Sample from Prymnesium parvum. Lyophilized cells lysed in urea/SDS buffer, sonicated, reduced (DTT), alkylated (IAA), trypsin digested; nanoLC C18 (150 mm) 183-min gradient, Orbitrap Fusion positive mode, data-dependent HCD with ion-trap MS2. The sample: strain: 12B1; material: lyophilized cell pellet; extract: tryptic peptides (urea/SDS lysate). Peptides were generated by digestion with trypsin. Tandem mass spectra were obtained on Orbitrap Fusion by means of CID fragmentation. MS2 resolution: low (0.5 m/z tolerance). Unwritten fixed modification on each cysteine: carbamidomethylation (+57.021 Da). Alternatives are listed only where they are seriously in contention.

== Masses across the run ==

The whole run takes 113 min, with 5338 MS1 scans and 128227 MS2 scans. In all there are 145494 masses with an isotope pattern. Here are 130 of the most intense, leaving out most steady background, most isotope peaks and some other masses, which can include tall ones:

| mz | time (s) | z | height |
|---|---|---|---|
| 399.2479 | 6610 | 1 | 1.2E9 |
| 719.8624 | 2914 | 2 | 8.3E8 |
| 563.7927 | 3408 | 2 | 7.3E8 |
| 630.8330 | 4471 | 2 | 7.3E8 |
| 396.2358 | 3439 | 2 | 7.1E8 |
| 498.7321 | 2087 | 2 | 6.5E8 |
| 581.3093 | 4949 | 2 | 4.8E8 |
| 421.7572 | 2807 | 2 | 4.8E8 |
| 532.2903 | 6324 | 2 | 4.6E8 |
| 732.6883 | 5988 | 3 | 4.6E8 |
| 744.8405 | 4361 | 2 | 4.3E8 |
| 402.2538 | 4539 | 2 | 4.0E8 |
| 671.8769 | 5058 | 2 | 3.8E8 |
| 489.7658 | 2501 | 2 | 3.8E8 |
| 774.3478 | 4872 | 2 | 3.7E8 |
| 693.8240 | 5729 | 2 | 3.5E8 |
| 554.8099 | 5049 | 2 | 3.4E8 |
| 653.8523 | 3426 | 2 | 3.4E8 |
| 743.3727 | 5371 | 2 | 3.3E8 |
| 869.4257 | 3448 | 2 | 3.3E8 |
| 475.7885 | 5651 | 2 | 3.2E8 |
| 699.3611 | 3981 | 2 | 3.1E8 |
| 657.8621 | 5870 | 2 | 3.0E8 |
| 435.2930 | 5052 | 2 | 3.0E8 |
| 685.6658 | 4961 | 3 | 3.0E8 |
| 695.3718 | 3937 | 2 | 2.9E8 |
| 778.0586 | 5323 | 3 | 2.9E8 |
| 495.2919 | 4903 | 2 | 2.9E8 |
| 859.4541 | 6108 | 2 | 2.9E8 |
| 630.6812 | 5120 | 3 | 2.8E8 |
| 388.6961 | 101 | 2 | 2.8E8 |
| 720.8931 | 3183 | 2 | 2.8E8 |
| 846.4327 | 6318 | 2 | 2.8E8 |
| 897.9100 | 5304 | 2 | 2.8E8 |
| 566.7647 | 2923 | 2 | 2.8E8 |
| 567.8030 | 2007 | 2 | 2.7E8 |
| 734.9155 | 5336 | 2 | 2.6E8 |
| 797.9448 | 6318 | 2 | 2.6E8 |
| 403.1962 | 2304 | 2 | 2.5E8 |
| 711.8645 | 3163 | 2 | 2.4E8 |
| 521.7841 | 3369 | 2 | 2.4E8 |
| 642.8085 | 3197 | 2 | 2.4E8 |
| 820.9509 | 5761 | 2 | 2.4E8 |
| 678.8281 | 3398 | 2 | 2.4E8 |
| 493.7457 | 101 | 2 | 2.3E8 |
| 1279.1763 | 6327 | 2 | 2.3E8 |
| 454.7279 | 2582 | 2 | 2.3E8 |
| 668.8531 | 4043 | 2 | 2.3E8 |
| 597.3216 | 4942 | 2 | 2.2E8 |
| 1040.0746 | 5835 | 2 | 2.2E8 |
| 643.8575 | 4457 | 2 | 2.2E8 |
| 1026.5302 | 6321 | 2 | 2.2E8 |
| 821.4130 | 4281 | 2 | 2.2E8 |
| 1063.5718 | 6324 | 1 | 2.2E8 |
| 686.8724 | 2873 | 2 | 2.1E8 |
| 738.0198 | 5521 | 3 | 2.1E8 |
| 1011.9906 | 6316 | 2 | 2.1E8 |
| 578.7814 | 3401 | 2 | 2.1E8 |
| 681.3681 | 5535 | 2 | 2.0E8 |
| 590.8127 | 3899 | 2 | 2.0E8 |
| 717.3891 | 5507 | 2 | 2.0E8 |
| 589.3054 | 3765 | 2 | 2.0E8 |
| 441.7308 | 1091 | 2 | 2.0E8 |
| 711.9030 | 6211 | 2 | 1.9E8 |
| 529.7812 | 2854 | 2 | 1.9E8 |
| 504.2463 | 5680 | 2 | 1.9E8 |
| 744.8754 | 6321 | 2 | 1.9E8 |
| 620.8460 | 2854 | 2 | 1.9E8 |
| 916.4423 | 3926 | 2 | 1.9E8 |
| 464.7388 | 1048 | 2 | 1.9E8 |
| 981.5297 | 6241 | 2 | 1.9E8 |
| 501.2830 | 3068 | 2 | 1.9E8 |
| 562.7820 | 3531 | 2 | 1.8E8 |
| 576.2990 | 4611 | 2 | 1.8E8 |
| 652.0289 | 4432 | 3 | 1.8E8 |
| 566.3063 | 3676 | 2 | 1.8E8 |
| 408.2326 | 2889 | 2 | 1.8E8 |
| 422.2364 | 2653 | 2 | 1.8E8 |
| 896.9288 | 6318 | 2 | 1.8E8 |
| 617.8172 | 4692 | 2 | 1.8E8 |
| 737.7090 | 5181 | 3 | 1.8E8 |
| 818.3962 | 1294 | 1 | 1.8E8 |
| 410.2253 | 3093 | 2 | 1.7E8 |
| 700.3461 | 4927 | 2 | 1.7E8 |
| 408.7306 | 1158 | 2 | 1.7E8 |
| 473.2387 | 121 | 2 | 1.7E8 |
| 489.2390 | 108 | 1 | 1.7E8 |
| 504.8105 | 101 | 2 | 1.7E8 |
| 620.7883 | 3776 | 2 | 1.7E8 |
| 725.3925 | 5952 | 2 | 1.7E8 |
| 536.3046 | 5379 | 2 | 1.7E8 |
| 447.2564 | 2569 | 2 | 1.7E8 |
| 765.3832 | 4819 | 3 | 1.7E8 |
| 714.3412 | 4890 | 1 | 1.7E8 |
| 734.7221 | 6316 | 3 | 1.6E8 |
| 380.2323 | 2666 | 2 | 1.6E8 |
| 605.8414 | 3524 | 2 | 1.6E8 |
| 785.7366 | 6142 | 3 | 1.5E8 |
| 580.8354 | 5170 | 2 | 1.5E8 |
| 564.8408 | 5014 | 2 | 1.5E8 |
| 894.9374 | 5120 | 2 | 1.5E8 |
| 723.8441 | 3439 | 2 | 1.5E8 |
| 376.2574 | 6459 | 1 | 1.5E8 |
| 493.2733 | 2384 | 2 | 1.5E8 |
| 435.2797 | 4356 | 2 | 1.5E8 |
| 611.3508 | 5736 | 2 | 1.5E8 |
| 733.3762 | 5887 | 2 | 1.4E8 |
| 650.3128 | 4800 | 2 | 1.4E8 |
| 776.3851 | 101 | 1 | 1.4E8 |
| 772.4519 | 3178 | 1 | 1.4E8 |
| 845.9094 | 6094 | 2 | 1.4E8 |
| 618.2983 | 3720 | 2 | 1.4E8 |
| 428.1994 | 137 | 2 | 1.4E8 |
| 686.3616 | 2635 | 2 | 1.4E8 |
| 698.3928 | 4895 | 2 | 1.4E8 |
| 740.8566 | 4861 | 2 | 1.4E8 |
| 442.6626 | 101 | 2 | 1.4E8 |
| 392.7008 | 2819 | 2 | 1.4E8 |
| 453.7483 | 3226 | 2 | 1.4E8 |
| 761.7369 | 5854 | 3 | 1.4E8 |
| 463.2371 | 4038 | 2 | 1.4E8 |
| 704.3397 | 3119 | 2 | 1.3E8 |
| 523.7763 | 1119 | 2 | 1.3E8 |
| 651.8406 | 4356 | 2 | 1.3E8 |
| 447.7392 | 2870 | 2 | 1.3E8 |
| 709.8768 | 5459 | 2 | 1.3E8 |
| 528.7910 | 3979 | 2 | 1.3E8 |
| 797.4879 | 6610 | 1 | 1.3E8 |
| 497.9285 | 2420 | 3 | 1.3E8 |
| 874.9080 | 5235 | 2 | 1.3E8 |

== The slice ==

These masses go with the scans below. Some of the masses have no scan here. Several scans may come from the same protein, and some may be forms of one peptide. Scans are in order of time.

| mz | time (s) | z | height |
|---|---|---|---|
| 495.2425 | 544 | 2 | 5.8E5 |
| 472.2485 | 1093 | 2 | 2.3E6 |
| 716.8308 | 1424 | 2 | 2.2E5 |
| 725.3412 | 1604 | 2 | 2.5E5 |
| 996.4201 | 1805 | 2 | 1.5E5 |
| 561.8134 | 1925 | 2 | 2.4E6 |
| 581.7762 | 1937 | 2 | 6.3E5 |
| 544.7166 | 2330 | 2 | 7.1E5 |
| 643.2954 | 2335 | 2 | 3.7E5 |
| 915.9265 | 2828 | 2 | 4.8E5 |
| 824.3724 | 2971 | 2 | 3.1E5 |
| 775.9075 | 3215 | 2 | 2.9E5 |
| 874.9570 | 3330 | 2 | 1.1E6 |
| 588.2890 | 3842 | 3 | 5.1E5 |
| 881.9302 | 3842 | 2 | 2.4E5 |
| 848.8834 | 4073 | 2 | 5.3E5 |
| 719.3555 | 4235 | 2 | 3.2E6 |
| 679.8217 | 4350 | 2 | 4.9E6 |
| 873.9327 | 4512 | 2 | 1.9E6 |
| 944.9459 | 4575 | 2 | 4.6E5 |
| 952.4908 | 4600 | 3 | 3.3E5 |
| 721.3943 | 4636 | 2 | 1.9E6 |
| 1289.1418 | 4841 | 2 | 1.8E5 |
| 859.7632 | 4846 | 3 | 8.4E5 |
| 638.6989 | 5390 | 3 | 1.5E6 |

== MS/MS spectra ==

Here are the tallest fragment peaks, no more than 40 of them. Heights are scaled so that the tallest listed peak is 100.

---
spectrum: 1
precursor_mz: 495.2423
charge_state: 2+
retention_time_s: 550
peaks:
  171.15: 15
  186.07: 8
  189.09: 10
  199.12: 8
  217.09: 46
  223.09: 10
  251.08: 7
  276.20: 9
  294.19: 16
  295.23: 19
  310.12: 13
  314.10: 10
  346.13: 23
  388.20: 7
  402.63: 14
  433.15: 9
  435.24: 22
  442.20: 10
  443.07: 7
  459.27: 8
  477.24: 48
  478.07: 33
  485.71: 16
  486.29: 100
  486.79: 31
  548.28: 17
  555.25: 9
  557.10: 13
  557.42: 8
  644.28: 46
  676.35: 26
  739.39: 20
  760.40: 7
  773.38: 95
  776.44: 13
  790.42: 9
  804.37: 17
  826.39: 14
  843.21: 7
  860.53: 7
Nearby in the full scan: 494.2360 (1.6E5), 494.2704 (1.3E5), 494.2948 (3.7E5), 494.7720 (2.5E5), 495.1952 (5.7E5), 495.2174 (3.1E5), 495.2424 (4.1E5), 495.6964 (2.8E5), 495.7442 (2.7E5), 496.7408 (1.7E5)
Annotated peaks:
435.24	y3
548.28	y4
676.35	y5
804.37	y6
402.63	y6++
186.07	b2
314.10	b3
442.20	b4
555.25	b5
843.21	b7
826.39	b7-NH3
486.29	prec-H2O++
Ranked matches:
  NAQQLCQK: almost certain
Source protein: Thioredoxin domain-containing protein (AB1Y20_009094, A0AB34K5N7)

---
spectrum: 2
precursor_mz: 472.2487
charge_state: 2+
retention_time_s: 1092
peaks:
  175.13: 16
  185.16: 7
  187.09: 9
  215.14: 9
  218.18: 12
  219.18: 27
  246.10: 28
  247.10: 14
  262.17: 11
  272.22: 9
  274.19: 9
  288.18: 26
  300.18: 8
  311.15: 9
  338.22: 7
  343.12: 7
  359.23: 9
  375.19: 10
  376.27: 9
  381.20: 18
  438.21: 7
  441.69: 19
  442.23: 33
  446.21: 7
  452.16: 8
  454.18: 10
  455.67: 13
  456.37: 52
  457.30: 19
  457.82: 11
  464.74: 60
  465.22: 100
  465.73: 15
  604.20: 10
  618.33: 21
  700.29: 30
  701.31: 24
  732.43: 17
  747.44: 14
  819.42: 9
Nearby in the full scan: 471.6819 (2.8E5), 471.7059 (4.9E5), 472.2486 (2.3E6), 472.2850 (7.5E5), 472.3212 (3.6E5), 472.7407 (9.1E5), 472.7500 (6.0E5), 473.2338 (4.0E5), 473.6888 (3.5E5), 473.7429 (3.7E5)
Annotated peaks: nothing assigned
Ranked matches: not identified

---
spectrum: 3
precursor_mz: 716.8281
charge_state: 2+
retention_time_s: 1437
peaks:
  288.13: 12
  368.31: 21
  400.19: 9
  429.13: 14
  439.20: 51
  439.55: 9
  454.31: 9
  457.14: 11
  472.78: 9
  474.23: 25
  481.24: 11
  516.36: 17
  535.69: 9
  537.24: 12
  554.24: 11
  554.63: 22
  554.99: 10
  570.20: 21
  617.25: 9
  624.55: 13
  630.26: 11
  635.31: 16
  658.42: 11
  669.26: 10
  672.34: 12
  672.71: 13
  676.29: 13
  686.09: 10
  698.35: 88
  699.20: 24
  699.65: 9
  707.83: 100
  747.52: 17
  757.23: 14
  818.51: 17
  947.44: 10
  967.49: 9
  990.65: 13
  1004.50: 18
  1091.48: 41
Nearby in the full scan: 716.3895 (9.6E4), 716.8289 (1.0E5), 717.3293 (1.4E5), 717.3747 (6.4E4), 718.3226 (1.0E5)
Annotated peaks:
676.29	y6
747.52	y7
818.51	y8
947.44	y9
474.23	y9++
1004.50	y10
1091.48	y11
617.25	y13++
429.13	b5
757.23	b9
400.19	y4-H2O
669.26	b8-NH3
707.83	prec-H2O++
Ranked matches:
  QAAASGEAAEEAEAK: almost certain
Source protein: FHA domain-containing protein (AB1Y20_006479, A0AB34IXV0)

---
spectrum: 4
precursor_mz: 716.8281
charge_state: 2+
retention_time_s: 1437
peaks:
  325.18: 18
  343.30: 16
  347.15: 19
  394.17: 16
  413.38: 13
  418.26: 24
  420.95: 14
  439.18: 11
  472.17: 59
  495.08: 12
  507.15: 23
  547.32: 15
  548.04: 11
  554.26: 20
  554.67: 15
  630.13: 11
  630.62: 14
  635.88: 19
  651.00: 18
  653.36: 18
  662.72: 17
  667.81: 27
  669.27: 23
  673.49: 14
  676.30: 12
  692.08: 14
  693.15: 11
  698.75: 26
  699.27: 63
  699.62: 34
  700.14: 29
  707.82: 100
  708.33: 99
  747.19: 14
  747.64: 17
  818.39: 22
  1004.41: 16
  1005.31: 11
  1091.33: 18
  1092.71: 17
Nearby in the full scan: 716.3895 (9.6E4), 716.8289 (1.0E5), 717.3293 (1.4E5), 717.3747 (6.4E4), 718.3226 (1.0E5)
Same precursor as scan 3 and at about the same time. The peaks in common include scan 3's y6, y7, y8, y10 and y11.
Annotated peaks:
347.15	y3
418.26	y4
547.32	y5
676.30	y6
747.19	y7
818.39	y8
1004.41	y10
1091.33	y11
325.18	b4-NH3
669.27	b8-NH3
707.82	prec-H2O++
1005.31	y10 iso1
Ranked matches:
  QAAASGEAAEEAEAK: almost certain
Source protein: FHA domain-containing protein (AB1Y20_006479, A0AB34IXV0)

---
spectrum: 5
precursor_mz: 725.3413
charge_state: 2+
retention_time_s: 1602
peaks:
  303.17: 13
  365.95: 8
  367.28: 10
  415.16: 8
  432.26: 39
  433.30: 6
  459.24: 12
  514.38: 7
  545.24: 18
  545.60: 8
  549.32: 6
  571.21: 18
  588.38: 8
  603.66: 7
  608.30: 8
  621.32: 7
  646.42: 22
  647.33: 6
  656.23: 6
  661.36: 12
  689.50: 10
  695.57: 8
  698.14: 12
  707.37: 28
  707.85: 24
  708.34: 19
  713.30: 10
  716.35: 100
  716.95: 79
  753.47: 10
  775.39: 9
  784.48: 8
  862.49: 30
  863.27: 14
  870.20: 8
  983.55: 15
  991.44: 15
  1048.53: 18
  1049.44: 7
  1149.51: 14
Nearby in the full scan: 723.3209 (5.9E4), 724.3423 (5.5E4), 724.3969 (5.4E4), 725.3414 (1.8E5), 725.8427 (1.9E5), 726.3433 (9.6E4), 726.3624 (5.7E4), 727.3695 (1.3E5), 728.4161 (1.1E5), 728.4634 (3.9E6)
Annotated peaks:
303.17	y2
432.26	y3
545.24	y4
646.42	y5
775.39	y6
862.49	y7
991.44	y8
1048.53	y9
1149.51	y10
661.36	y12++
459.24	b5
588.38	b6
415.16	y3-NH3
571.21	b6-NH3
716.35	prec-H2O++
433.30	y3 iso1
1049.44	y9 iso1
Ranked matches:
  QATTGESETIEQR: almost certain
Source protein: NAD(P)-binding domain-containing protein (AB1Y20_012507, A0AB34IJM2)

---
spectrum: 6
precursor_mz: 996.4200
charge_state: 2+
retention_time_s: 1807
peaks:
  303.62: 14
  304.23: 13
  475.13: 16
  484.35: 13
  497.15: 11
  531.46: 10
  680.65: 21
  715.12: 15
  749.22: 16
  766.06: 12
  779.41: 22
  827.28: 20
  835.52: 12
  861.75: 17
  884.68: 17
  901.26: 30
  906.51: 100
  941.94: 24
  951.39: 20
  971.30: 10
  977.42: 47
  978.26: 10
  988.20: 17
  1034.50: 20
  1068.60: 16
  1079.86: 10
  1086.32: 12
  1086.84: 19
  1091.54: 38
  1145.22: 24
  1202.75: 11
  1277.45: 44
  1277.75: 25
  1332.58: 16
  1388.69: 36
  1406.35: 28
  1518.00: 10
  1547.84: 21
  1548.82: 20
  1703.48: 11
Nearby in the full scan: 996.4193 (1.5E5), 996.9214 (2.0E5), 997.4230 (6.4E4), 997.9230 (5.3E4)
Annotated peaks:
475.13	y5
835.52	y9
906.51	y10
977.42	y11
1034.50	y12
1091.54	y13
1277.45	y15
715.12	b8
901.26	b10
1086.32	b13
1703.48	b20
766.06	y18-H2O++
497.15	b6-H2O
1068.60	b13-H2O
978.26	y11 iso1
Ranked matches:
  GEGAEAAEGEGGAASGESGEAAK: highly likely
Source protein: FHA domain-containing protein (AB1Y20_006479, A0AB34IXV0)

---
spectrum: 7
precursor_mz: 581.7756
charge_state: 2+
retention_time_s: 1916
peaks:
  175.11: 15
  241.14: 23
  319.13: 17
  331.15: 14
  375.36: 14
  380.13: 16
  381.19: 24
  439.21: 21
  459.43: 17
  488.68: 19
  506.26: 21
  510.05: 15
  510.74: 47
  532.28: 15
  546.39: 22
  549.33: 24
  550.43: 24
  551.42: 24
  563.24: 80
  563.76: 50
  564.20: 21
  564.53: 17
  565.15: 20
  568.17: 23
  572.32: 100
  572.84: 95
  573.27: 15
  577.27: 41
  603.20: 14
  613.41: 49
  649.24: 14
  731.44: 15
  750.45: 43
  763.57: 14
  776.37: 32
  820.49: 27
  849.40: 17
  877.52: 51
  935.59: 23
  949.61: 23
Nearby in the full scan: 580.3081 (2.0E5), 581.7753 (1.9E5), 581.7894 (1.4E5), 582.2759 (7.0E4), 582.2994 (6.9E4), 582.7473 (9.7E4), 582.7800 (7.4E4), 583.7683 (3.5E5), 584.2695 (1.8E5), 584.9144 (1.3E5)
Annotated peaks:
175.11	y1
375.36	y3
506.26	y4
577.27	y5
763.57	y7
820.49	y8
949.61	y9
510.74	y10++
546.39	y11++
568.17	b7-H2O
572.32	prec-H2O++
Ranked matches:
  AAAEGSVAMAER: almost certain
Source protein: Uncharacterized protein (AB1Y20_018605, A0AB34JPA9)

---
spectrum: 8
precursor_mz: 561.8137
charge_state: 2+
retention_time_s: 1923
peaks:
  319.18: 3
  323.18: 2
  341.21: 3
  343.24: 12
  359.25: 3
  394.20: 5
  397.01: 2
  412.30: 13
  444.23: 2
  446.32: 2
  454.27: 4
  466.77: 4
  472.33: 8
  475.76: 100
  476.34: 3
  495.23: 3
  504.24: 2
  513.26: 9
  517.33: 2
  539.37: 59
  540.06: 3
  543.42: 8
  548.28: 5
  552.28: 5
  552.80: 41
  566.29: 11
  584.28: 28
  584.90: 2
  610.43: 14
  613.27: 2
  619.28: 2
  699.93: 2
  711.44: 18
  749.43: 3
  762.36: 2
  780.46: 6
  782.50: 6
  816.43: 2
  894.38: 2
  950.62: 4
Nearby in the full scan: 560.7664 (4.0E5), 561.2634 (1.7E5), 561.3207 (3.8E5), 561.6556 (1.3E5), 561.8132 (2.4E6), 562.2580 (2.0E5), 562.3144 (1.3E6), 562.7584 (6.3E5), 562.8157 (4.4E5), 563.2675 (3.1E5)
Annotated peaks:
343.24	y3
539.37	y5
610.43	y6
711.44	y7
782.50	y8
950.62	y10
475.76	y10++
341.21	b4
412.30	b5
513.26	b6
584.28	b7
780.46	b9
466.77	y10-H2O++
323.18	b4-H2O
394.20	b5-H2O
495.23	b6-H2O
566.29	b7-H2O
552.80	prec-H2O++
Ranked matches:
  ATPAATAPVPAR: almost certain
Source protein: CRC domain-containing protein (AB1Y20_020690, A0AB34JU68)

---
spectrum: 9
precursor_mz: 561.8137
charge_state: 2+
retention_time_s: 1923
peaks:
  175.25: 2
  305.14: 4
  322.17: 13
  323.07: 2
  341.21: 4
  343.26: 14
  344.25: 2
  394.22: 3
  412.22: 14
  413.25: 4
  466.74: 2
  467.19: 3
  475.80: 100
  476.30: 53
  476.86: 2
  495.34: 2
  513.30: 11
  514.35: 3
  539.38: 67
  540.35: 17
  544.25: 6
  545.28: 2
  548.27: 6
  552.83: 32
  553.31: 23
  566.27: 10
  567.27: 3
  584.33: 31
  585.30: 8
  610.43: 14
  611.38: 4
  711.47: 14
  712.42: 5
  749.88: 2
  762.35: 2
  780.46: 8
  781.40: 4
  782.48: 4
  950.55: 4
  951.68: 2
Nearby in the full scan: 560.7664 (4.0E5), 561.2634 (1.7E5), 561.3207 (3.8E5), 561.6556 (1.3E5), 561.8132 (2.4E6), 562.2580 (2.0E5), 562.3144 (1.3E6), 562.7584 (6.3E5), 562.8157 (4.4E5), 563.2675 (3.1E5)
The same precursor as scan 8 and at about the same time. The peaks in common include that scan's b9, y3, y5, y6, y7, y8, y10 and y10++.
Annotated peaks:
175.25	y1
343.26	y3
539.38	y5
610.43	y6
711.47	y7
782.48	y8
950.55	y10
475.80	y10++
341.21	b4
412.22	b5
513.30	b6
584.33	b7
780.46	b9
394.22	b5-H2O
495.34	b6-H2O
566.27	b7-H2O
762.35	b9-H2O
552.83	prec-H2O++
413.25	b5 iso1
514.35	b6 iso1
540.35	y5 iso1
567.27	b7-H2O iso1
585.30	b7 iso1
611.38	y6 iso1
712.42	y7 iso1
781.40	b9 iso1
951.68	y10 iso1
Ranked matches:
  ATPAATAPVPAR: almost certain
Source protein: CRC domain-containing protein (AB1Y20_020690, A0AB34JU68)

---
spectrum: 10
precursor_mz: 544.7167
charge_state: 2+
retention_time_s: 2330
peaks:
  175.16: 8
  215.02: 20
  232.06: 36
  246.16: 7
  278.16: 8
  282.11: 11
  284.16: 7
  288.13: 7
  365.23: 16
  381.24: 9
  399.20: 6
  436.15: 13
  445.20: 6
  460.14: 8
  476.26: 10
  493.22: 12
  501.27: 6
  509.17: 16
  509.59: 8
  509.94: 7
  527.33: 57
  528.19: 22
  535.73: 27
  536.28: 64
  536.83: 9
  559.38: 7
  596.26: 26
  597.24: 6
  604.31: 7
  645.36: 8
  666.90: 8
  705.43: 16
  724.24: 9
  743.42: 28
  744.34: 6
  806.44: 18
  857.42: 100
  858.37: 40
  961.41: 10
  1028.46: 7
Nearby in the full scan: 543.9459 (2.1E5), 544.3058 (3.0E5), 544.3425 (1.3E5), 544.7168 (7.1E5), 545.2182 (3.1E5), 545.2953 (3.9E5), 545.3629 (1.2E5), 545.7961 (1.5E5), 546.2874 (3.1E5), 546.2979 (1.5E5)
Annotated peaks:
278.16	y2
365.23	y3
436.15	y4
596.26	y5
743.42	y6
857.42	y7
509.17	y8++
232.06	b2
493.22	b4
724.24	b6
215.02	b2-NH3
476.26	b4-NH3
535.73	prec-H2O++
597.24	y5 iso1
744.34	y6 iso1
858.37	y7 iso1
Ranked matches:
  ACNFCASMK: almost certain
Source protein: CRC domain-containing protein (AB1Y20_020690, A0AB34JU68)

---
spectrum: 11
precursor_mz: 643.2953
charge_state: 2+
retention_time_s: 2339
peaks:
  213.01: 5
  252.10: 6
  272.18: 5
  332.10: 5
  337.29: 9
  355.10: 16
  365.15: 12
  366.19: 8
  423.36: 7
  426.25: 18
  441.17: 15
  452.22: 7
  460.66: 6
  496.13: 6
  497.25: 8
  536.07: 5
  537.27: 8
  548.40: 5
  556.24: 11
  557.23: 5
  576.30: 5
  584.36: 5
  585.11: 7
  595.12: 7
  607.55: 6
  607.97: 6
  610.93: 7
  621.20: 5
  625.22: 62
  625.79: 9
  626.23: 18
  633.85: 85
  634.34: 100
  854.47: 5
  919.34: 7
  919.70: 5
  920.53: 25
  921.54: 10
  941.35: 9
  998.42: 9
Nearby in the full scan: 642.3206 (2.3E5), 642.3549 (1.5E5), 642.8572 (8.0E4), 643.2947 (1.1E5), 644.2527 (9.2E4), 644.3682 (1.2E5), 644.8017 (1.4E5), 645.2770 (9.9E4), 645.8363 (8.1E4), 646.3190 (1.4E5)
Annotated peaks:
423.36	y3
854.47	y7
941.35	y8
998.42	y9
556.24	y10++
634.34	prec-H2O++
Ranked matches:
  SSLGSEQSSEFK: more likely than not
Source protein: cGMP-dependent protein kinase (AB1Y20_007494, A0AB34IVH1), if the peptide is right

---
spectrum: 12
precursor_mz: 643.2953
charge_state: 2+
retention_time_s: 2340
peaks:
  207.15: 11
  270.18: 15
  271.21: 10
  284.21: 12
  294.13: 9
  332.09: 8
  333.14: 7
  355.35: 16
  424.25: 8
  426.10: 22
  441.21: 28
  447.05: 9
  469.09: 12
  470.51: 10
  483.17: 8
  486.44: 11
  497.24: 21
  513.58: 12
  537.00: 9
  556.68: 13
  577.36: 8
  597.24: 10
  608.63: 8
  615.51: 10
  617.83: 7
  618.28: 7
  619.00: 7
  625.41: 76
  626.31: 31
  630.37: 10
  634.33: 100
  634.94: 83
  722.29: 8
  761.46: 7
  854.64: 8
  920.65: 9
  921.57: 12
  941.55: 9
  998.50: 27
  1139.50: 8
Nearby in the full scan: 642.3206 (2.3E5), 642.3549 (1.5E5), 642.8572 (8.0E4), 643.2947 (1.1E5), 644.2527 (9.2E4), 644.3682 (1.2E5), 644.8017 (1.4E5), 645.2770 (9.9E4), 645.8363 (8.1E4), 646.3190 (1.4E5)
Annotated peaks:
294.13	y2
597.24	y5
854.64	y7
941.55	y8
998.50	y9
556.68	y10++
1139.50	b11
270.18	b3-H2O
634.33	prec-H2O++
Ranked matches:
  SSLGSEQSSEFK: almost certain
Source protein: cGMP-dependent protein kinase (AB1Y20_007494, A0AB34IVH1)

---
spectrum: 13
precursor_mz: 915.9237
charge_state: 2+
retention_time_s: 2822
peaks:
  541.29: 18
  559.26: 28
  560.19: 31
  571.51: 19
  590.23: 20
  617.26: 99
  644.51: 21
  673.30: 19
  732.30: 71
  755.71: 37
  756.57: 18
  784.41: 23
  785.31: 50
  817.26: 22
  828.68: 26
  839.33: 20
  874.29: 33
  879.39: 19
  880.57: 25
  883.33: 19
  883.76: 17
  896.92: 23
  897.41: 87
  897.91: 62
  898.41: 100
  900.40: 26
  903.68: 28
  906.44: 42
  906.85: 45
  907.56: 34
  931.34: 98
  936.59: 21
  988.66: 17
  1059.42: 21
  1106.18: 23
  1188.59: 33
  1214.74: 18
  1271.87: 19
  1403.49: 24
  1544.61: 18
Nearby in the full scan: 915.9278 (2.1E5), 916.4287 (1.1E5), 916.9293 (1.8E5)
Annotated peaks:
560.19	y6
617.26	y7
732.30	y8
931.34	y10
1059.42	y11
1188.59	y12
1403.49	y14
900.40	b8
883.33	b8-NH3
906.85	prec-H2O++
Ranked matches:
  SLNLSQEQAQDGPGSGSR: highly likely
Source protein: Retinoblastoma-associated protein A-box domain-containing protein (AB1Y20_019996, A0AB34JTV3)

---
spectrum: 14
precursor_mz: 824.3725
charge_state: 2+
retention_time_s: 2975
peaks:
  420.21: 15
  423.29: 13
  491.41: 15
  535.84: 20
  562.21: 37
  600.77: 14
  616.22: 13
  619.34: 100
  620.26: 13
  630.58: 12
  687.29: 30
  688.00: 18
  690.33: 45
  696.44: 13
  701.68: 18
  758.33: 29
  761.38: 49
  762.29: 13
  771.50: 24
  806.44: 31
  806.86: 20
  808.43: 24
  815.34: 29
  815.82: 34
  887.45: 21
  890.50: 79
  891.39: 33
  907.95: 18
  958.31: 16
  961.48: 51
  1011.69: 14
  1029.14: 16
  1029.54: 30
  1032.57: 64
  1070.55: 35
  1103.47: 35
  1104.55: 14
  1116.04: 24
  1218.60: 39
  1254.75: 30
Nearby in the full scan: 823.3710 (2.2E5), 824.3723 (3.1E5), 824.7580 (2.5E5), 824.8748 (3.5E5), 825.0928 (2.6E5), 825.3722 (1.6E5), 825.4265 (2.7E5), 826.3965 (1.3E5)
Annotated peaks:
420.21	y4
491.41	y5
562.21	y6
619.34	y7
690.33	y8
761.38	y9
890.50	y10
961.48	y11
1032.57	y12
1103.47	y13
616.22	b7
687.29	b8
758.33	b9
887.45	b10
958.31	b11
1029.54	b12
815.34	prec-H2O++
620.26	y7 iso1
762.29	y9 iso1
891.39	y10 iso1
1104.55	y13 iso1
Ranked matches:
  AEGESAAAAEAAGAADASK: almost certain
Source protein: 26S proteasome regulatory subunit RPN10 (AB1Y20_019070, A0AB34JU37)

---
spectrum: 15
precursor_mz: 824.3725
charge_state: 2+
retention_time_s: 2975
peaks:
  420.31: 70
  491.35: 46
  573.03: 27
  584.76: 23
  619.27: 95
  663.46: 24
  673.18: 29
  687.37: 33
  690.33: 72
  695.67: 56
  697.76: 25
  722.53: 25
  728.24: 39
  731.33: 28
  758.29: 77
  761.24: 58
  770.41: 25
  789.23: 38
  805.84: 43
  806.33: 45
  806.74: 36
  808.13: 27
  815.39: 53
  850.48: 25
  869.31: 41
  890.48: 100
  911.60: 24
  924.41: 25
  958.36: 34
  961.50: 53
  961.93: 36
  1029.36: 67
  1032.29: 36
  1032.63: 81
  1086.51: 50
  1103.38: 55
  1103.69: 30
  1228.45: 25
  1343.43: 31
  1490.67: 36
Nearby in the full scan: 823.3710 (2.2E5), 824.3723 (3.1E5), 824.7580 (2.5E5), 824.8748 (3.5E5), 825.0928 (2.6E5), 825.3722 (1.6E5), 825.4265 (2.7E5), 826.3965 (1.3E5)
The same precursor as scan 14 and at about the same time. The peaks in common include scan 14's y5, y7, y8, y9, y10, y11, y12 and y13.
Annotated peaks:
420.31	y4
491.35	y5
619.27	y7
690.33	y8
761.24	y9
890.48	y10
961.50	y11
1032.63	y12
1103.38	y13
789.23	y18++
687.37	b8
758.29	b9
958.36	b11
1029.36	b12
1086.51	b13
1228.45	b15
1343.43	b16
673.18	y8-NH3
815.39	prec-H2O++
Ranked matches:
  AEGESAAAAEAAGAADASK: almost certain
Source protein: 26S proteasome regulatory subunit RPN10 (AB1Y20_019070, A0AB34JU37)

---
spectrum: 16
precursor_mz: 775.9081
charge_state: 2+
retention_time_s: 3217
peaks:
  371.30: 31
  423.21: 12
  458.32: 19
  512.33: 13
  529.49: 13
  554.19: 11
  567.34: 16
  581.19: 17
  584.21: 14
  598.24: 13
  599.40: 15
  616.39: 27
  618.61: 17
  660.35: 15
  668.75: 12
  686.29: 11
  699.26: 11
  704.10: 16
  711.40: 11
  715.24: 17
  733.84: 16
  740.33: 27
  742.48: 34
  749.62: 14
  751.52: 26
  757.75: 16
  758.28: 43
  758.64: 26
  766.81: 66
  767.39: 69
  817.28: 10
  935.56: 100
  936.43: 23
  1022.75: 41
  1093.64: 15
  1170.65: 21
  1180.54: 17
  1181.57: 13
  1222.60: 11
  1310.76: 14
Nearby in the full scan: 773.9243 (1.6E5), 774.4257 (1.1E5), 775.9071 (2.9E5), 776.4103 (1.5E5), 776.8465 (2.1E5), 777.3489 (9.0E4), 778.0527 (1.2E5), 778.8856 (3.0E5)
Annotated peaks:
371.30	y3
567.34	y5
751.52	y7
935.56	y9
1022.75	y10
1093.64	y11
1222.60	y12
458.32	b4
616.39	b6
1180.54	b12
512.33	b5-NH3
598.24	b6-H2O
599.40	b6-NH3
767.39	prec-H2O++
936.43	y9 iso1
1181.57	b12 iso1
Ranked matches:
  QLSEASPSPSPVPVR: almost certain
Source protein: Protein ENHANCED DISEASE RESISTANCE 2 C-terminal domain-containing protein (AB1Y20_018354, A0AB34JP03)

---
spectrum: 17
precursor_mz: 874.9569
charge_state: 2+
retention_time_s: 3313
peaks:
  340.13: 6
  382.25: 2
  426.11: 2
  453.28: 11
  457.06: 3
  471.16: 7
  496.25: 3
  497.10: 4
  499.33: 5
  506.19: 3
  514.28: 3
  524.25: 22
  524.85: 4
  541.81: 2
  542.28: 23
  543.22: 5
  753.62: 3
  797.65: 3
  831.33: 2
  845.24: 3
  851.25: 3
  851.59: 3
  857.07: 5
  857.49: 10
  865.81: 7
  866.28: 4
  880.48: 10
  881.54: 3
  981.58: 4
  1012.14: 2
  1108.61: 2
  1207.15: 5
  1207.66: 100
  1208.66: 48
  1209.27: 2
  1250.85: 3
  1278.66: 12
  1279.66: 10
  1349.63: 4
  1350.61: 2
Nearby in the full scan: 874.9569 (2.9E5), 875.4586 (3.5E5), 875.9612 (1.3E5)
Annotated peaks:
499.33	y5
880.48	y10
981.58	y11
1207.66	y13
1278.66	y14
1349.63	y15
471.16	b6
542.28	b7
1108.61	b13
382.25	b5-H2O
453.28	b6-H2O
524.25	b7-H2O
851.59	b10-H2O
514.28	a7
543.22	b7 iso1
881.54	y10 iso1
1208.66	y13 iso1
1279.66	y14 iso1
1350.61	y15 iso1
Ranked matches:
  AGLASAAPETPAAAASPAPK: highly likely
Source protein: CRC domain-containing protein (AB1Y20_020690, A0AB34JU68)

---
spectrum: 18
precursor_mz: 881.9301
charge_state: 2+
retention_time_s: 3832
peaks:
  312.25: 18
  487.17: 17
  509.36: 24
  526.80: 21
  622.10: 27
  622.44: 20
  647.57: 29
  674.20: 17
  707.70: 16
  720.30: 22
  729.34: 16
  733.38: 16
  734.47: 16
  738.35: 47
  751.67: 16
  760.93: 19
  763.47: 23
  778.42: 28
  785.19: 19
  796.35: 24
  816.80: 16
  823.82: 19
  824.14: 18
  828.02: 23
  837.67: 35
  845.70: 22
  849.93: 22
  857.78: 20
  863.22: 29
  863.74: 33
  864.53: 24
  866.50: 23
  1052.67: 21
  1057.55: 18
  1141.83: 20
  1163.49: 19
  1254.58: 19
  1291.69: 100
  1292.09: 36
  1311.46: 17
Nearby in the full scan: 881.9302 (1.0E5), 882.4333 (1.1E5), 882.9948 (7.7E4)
Annotated peaks:
509.36	y5
622.44	y6
778.42	y8
1291.69	y13
785.19	b7
1141.83	b11
1254.58	b12
Ranked matches:
  TQQNPESTVGVLSM(+15.99)AGK: highly likely
Source protein: 26S proteasome regulatory subunit RPN10 (AB1Y20_019070, A0AB34JU37)

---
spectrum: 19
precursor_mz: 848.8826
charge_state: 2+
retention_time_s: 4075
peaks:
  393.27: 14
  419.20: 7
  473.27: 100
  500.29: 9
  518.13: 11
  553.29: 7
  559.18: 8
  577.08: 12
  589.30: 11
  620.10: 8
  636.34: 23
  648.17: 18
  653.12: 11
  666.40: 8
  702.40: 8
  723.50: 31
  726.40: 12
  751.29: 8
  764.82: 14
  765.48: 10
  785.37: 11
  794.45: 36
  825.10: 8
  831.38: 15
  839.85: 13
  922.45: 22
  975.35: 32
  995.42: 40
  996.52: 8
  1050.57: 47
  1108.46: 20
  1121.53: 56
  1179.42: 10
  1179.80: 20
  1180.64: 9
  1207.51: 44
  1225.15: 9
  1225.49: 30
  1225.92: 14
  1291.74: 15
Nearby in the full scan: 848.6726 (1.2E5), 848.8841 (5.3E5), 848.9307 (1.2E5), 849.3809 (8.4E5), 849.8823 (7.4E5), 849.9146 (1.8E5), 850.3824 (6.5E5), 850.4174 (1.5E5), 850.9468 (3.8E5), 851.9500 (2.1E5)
Annotated peaks:
393.27	y3
765.48	y7
995.42	y9
1108.46	y10
1179.42	y11
419.20	b4
518.13	b5
589.30	b6
702.40	b7
500.29	b5-H2O
839.85	prec-H2O++
996.52	y9 iso1
Ranked matches:
  TTTDVALDDTGDVSMR: highly likely
  NMCGLAQQASYPTGAK: less likely
Another sequence also explains some of the peaks.
Source protein: Thioredoxin domain-containing protein (AB1Y20_009094, A0AB34K5N7)

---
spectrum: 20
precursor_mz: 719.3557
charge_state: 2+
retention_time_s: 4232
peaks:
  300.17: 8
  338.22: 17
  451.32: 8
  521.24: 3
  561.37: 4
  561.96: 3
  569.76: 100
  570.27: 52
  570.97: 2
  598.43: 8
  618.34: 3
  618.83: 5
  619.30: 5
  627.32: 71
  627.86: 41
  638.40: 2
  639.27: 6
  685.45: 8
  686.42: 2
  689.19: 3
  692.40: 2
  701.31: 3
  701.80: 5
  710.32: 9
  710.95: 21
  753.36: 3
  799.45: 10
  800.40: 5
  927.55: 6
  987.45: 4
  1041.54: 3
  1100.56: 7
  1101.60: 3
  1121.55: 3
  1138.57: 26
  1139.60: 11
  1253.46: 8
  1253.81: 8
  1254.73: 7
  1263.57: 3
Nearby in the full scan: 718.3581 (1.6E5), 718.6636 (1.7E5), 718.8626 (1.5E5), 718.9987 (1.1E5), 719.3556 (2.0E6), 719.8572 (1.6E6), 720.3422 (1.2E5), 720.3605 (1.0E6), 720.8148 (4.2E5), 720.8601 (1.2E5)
Annotated peaks: nothing assigned
Ranked matches: no reliable match

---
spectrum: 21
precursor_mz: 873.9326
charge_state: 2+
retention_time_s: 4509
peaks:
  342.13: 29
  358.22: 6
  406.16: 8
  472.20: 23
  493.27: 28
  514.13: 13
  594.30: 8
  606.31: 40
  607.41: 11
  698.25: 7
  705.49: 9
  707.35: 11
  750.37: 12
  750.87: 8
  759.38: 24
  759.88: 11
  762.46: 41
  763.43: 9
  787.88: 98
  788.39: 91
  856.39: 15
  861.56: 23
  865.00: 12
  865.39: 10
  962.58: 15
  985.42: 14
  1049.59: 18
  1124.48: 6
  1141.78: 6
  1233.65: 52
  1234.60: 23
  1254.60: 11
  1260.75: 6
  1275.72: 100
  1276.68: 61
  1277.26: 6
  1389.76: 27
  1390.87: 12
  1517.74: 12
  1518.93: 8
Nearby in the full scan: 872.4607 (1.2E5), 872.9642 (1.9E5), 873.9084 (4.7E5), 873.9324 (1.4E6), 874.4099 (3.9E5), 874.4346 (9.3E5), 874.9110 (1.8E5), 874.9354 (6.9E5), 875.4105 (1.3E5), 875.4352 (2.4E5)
Relative to scan 18, this peptide measures about 16.00 Da lighter. Recurring here: that scan's b12. Moved by the same mass: scan 18's y5 to 493.27, y6 to 606.31, y8 to 762.46, y13 to 1275.72.
Annotated peaks:
406.16	y4
493.27	y5
606.31	y6
705.49	y7
762.46	y8
861.56	y9
962.58	y10
1049.59	y11
1275.72	y13
1389.76	y14
1517.74	y15
759.38	y15++
358.22	b3
472.20	b4
698.25	b6
985.42	b9
1254.60	b12
750.37	y15-H2O++
1124.48	b11-NH3
865.00	prec-H2O++
607.41	y6 iso1
763.43	y8 iso1
1276.68	y13 iso1
1390.87	y14 iso1
1518.93	y15 iso1
Ranked matches:
  TQQNPESTVGVLSMAGK: almost certain
Source protein: 26S proteasome regulatory subunit RPN10 (AB1Y20_019070, A0AB34JU37)

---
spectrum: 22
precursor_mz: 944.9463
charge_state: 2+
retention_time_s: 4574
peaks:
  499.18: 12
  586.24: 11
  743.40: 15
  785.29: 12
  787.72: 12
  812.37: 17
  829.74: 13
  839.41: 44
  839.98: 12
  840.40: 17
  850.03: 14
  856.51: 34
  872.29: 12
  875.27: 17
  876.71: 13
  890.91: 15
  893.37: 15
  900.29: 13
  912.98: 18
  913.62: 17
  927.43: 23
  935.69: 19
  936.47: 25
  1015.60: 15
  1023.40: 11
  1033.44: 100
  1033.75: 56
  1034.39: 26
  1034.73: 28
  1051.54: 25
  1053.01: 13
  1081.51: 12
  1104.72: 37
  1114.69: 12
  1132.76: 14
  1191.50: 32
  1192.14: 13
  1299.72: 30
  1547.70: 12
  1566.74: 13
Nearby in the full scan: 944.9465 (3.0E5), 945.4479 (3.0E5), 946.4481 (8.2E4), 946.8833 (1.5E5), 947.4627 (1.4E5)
Annotated peaks:
1033.44	y9
1104.72	y10
1191.50	y11
1547.70	y14
785.29	b7
856.51	b8
1015.60	y9-H2O
839.41	b8-NH3
1051.54	b10-NH3
Ranked matches:
  VELELNSAPDNTDAICK: highly likely
Source protein: RNA helicase (AB1Y20_009900, A0AB34K5W2)

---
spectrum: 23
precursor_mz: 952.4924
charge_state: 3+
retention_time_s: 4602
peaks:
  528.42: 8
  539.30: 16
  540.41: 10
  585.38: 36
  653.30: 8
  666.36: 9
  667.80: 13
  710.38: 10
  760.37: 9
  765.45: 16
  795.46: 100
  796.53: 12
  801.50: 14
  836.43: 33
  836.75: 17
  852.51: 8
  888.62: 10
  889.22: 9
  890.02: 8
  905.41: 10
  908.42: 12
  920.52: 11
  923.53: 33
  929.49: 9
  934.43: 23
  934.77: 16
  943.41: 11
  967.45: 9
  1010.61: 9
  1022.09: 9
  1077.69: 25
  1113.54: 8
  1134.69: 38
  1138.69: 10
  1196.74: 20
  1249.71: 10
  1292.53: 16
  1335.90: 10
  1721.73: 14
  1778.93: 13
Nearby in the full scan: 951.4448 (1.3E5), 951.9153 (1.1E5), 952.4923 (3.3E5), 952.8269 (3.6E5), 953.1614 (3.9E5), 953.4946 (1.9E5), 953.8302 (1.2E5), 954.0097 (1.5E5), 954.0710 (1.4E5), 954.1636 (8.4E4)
Annotated peaks:
528.42	y5
585.38	y6
795.46	y8
1077.69	y11
1134.69	y12
667.80	y14++
760.37	y16++
1010.61	y21++
666.36	b7
765.45	b8
836.43	b9
1249.71	b13
1778.93	b19
1292.53	b28++
852.51	b18-H2O++
929.49	b20-H2O++
1022.09	b22-H2O++
539.30	a6 or y11++
923.53	y9 or b10
967.45	y20++ or b21++
796.53	y8 iso1
Ranked matches:
  IGPQGNVVASPQTSGQSLGPGQPLGAGQPR: highly likely
Source protein: Ubiquitin fusion degradation protein 1 (AB1Y20_009766, A0AB34K5A0)

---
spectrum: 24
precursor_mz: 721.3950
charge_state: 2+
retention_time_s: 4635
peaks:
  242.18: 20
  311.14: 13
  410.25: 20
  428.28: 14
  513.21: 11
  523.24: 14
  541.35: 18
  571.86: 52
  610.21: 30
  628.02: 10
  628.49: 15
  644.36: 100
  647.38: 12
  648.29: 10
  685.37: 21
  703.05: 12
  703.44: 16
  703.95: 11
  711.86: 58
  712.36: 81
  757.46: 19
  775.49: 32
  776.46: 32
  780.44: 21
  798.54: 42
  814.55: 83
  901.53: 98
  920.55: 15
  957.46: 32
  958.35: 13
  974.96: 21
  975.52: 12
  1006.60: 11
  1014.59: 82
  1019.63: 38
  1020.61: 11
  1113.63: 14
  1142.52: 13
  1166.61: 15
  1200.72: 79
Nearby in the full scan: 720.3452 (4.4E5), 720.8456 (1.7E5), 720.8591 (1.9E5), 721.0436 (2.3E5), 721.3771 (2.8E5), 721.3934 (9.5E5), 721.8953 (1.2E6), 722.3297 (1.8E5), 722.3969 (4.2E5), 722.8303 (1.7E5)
Annotated peaks:
644.36	y6
757.46	y7
814.55	y8
901.53	y9
1014.59	y10
1113.63	y11
1200.72	y12
242.18	b2
428.28	b4
541.35	b5
628.49	b6
685.37	b7
798.54	b8
1166.61	b12
311.14	b3-H2O
410.25	b4-H2O
523.24	b5-H2O
780.44	b8-H2O
1019.63	b11-H2O
712.36	prec-H2O++
Ranked matches:
  IQSVLSGLPAAEEK: almost certain
Source protein: 26S proteasome regulatory subunit RPN10 (AB1Y20_019070, A0AB34JU37)

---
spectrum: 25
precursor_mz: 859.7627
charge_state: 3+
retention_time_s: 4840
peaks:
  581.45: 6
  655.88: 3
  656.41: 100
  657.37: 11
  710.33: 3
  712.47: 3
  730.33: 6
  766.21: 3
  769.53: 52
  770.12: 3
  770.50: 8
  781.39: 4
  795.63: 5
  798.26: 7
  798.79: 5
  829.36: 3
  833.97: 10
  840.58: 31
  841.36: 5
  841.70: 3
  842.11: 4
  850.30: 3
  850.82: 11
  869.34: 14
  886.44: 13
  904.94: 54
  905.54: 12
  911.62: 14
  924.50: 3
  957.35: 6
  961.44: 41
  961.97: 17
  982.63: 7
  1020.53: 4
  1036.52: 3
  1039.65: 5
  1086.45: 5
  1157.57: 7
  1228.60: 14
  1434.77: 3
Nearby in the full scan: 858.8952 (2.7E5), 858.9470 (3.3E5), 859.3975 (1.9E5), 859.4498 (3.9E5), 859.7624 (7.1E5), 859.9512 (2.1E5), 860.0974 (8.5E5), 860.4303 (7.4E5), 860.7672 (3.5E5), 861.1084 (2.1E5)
Annotated peaks:
656.41	y8
769.53	y9
840.58	y10
911.62	y11
982.63	y12
1039.65	y13
924.50	y23++
730.33	b9
886.44	b11
957.35	b12
1086.45	b13
1157.57	b14
1228.60	b15
770.12	b19++
833.97	b21++
869.34	b22++
904.94	b23++
961.44	b24++
1036.52	b26-H2O++
657.37	y8 iso1
Ranked matches:
  SAEGGADAAGVAEAAPAAAGAAALPAAGAAAK: highly likely
Source protein: CRC domain-containing protein (AB1Y20_020690, A0AB34JU68)

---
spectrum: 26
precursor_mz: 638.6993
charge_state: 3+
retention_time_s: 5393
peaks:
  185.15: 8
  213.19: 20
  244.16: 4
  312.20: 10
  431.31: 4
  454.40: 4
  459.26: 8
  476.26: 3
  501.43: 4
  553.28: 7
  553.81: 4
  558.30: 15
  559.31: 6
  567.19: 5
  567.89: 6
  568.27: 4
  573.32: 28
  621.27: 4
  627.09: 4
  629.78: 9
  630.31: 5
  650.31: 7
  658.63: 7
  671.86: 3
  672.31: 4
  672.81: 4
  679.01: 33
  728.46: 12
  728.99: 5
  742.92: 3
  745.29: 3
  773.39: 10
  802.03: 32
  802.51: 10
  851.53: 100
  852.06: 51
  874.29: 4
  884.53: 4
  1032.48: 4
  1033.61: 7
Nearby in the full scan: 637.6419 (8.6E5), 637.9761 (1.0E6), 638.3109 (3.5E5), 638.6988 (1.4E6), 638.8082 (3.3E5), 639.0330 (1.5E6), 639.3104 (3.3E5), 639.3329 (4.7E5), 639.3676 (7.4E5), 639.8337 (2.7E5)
Annotated peaks:
501.43	y5
630.31	y6
745.29	y7
874.29	y8
650.31	y12++
679.01	y13++
728.46	y14++
802.03	y15++
851.53	y16++
213.19	b2
312.20	b3
459.26	b4
742.92	b14++
185.15	a2
431.31	a4
558.30	b5 or y10++
Ranked matches:
  VIVFVGSPIKEDEAALVK: almost certain
Source protein: 26S proteasome regulatory subunit RPN10 (AB1Y20_019070, A0AB34JU37)

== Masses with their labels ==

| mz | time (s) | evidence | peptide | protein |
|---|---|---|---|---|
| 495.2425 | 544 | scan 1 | NAQQLCQK | Thioredoxin domain-containing protein (A0AB34K5N7) |
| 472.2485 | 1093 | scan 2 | unknown | - |
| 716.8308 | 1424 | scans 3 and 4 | QAAASGEAAEEAEAK | FHA domain-containing protein (A0AB34IXV0) |
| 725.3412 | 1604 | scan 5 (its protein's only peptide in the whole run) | QATTGESETIEQR | NAD(P)-binding domain-containing protein (A0AB34IJM2) (rests on one peptide) |
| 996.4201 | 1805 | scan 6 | GEGAEAAEGEGGAASGESGEAAK | FHA domain-containing protein (A0AB34IXV0) |
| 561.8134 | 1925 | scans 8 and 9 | ATPAATAPVPAR | CRC domain-containing protein (A0AB34JU68) |
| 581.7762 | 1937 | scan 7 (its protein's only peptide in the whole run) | AAAEGSVAMAER | Uncharacterized protein (A0AB34JPA9) (rests on one peptide) |
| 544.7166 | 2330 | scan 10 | ACNFCASMK | CRC domain-containing protein (A0AB34JU68) |
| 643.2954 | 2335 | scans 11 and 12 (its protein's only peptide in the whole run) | SSLGSEQSSEFK | cGMP-dependent protein kinase (A0AB34IVH1) (rests on one peptide) |
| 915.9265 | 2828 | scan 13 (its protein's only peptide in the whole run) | SLNLSQEQAQDGPGSGSR | Retinoblastoma-associated protein A-box domain-containing protein (A0AB34JTV3) (rests on one peptide) |
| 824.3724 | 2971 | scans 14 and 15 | AEGESAAAAEAAGAADASK | 26S proteasome regulatory subunit RPN10 (A0AB34JU37) |
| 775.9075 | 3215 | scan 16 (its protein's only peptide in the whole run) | QLSEASPSPSPVPVR | Protein ENHANCED DISEASE RESISTANCE 2 C-terminal domain-containing protein (A0AB34JP03) (rests on one peptide) |
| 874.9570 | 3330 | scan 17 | AGLASAAPETPAAAASPAPK | CRC domain-containing protein (A0AB34JU68) |
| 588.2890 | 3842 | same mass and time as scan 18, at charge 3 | TQQNPESTVGVLSM(+15.99)AGK | 26S proteasome regulatory subunit RPN10 (A0AB34JU37) |
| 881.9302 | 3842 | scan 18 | TQQNPESTVGVLSM(+15.99)AGK | 26S proteasome regulatory subunit RPN10 (A0AB34JU37) |
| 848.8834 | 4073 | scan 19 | TTTDVALDDTGDVSMR | Thioredoxin domain-containing protein (A0AB34K5N7) |
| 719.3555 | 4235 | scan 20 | unknown | - |
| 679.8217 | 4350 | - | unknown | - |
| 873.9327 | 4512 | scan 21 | TQQNPESTVGVLSMAGK | 26S proteasome regulatory subunit RPN10 (A0AB34JU37) |
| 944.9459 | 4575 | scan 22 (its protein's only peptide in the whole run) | VELELNSAPDNTDAICK | RNA helicase (A0AB34K5W2) (rests on one peptide) |
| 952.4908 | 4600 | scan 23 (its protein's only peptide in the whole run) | IGPQGNVVASPQTSGQSLGPGQPLGAGQPR | Ubiquitin fusion degradation protein 1 (A0AB34K5A0) (rests on one peptide) |
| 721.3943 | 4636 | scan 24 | IQSVLSGLPAAEEK | 26S proteasome regulatory subunit RPN10 (A0AB34JU37) |
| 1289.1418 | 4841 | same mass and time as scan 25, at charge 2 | SAEGGADAAGVAEAAPAAAGAAALPAAGAAAK | CRC domain-containing protein (A0AB34JU68) |
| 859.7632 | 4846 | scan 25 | SAEGGADAAGVAEAAPAAAGAAALPAAGAAAK | CRC domain-containing protein (A0AB34JU68) |
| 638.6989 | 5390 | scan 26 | VIVFVGSPIKEDEAALVK | 26S proteasome regulatory subunit RPN10 (A0AB34JU37) |

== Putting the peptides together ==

- Scans 1 and 19: 2 peptides of Thioredoxin domain-containing protein (AB1Y20_009094, A0AB34K5N7). These scans cover residues 63-78 and 219-226 of its 482 residues.
- Scans 3, 4 and 6: 2 peptides of FHA domain-containing protein (AB1Y20_006479, A0AB34IXV0). These scans cover residues 464-478 and 557-579 of its 684 residues.
- Scans 8, 9, 10, 17 and 25: 4 peptides of CRC domain-containing protein (AB1Y20_020690, A0AB34JU68). These scans cover residues 654-682, 687-718 and 799-810 of its 917 residues.
- Scans 14, 15, 18, 21, 24 and 26: 4 peptides of 26S proteasome regulatory subunit RPN10 (AB1Y20_019070, A0AB34JU37). These scans cover residues 41-57, 110-127, 250-268 and 404-417 of its 427 residues.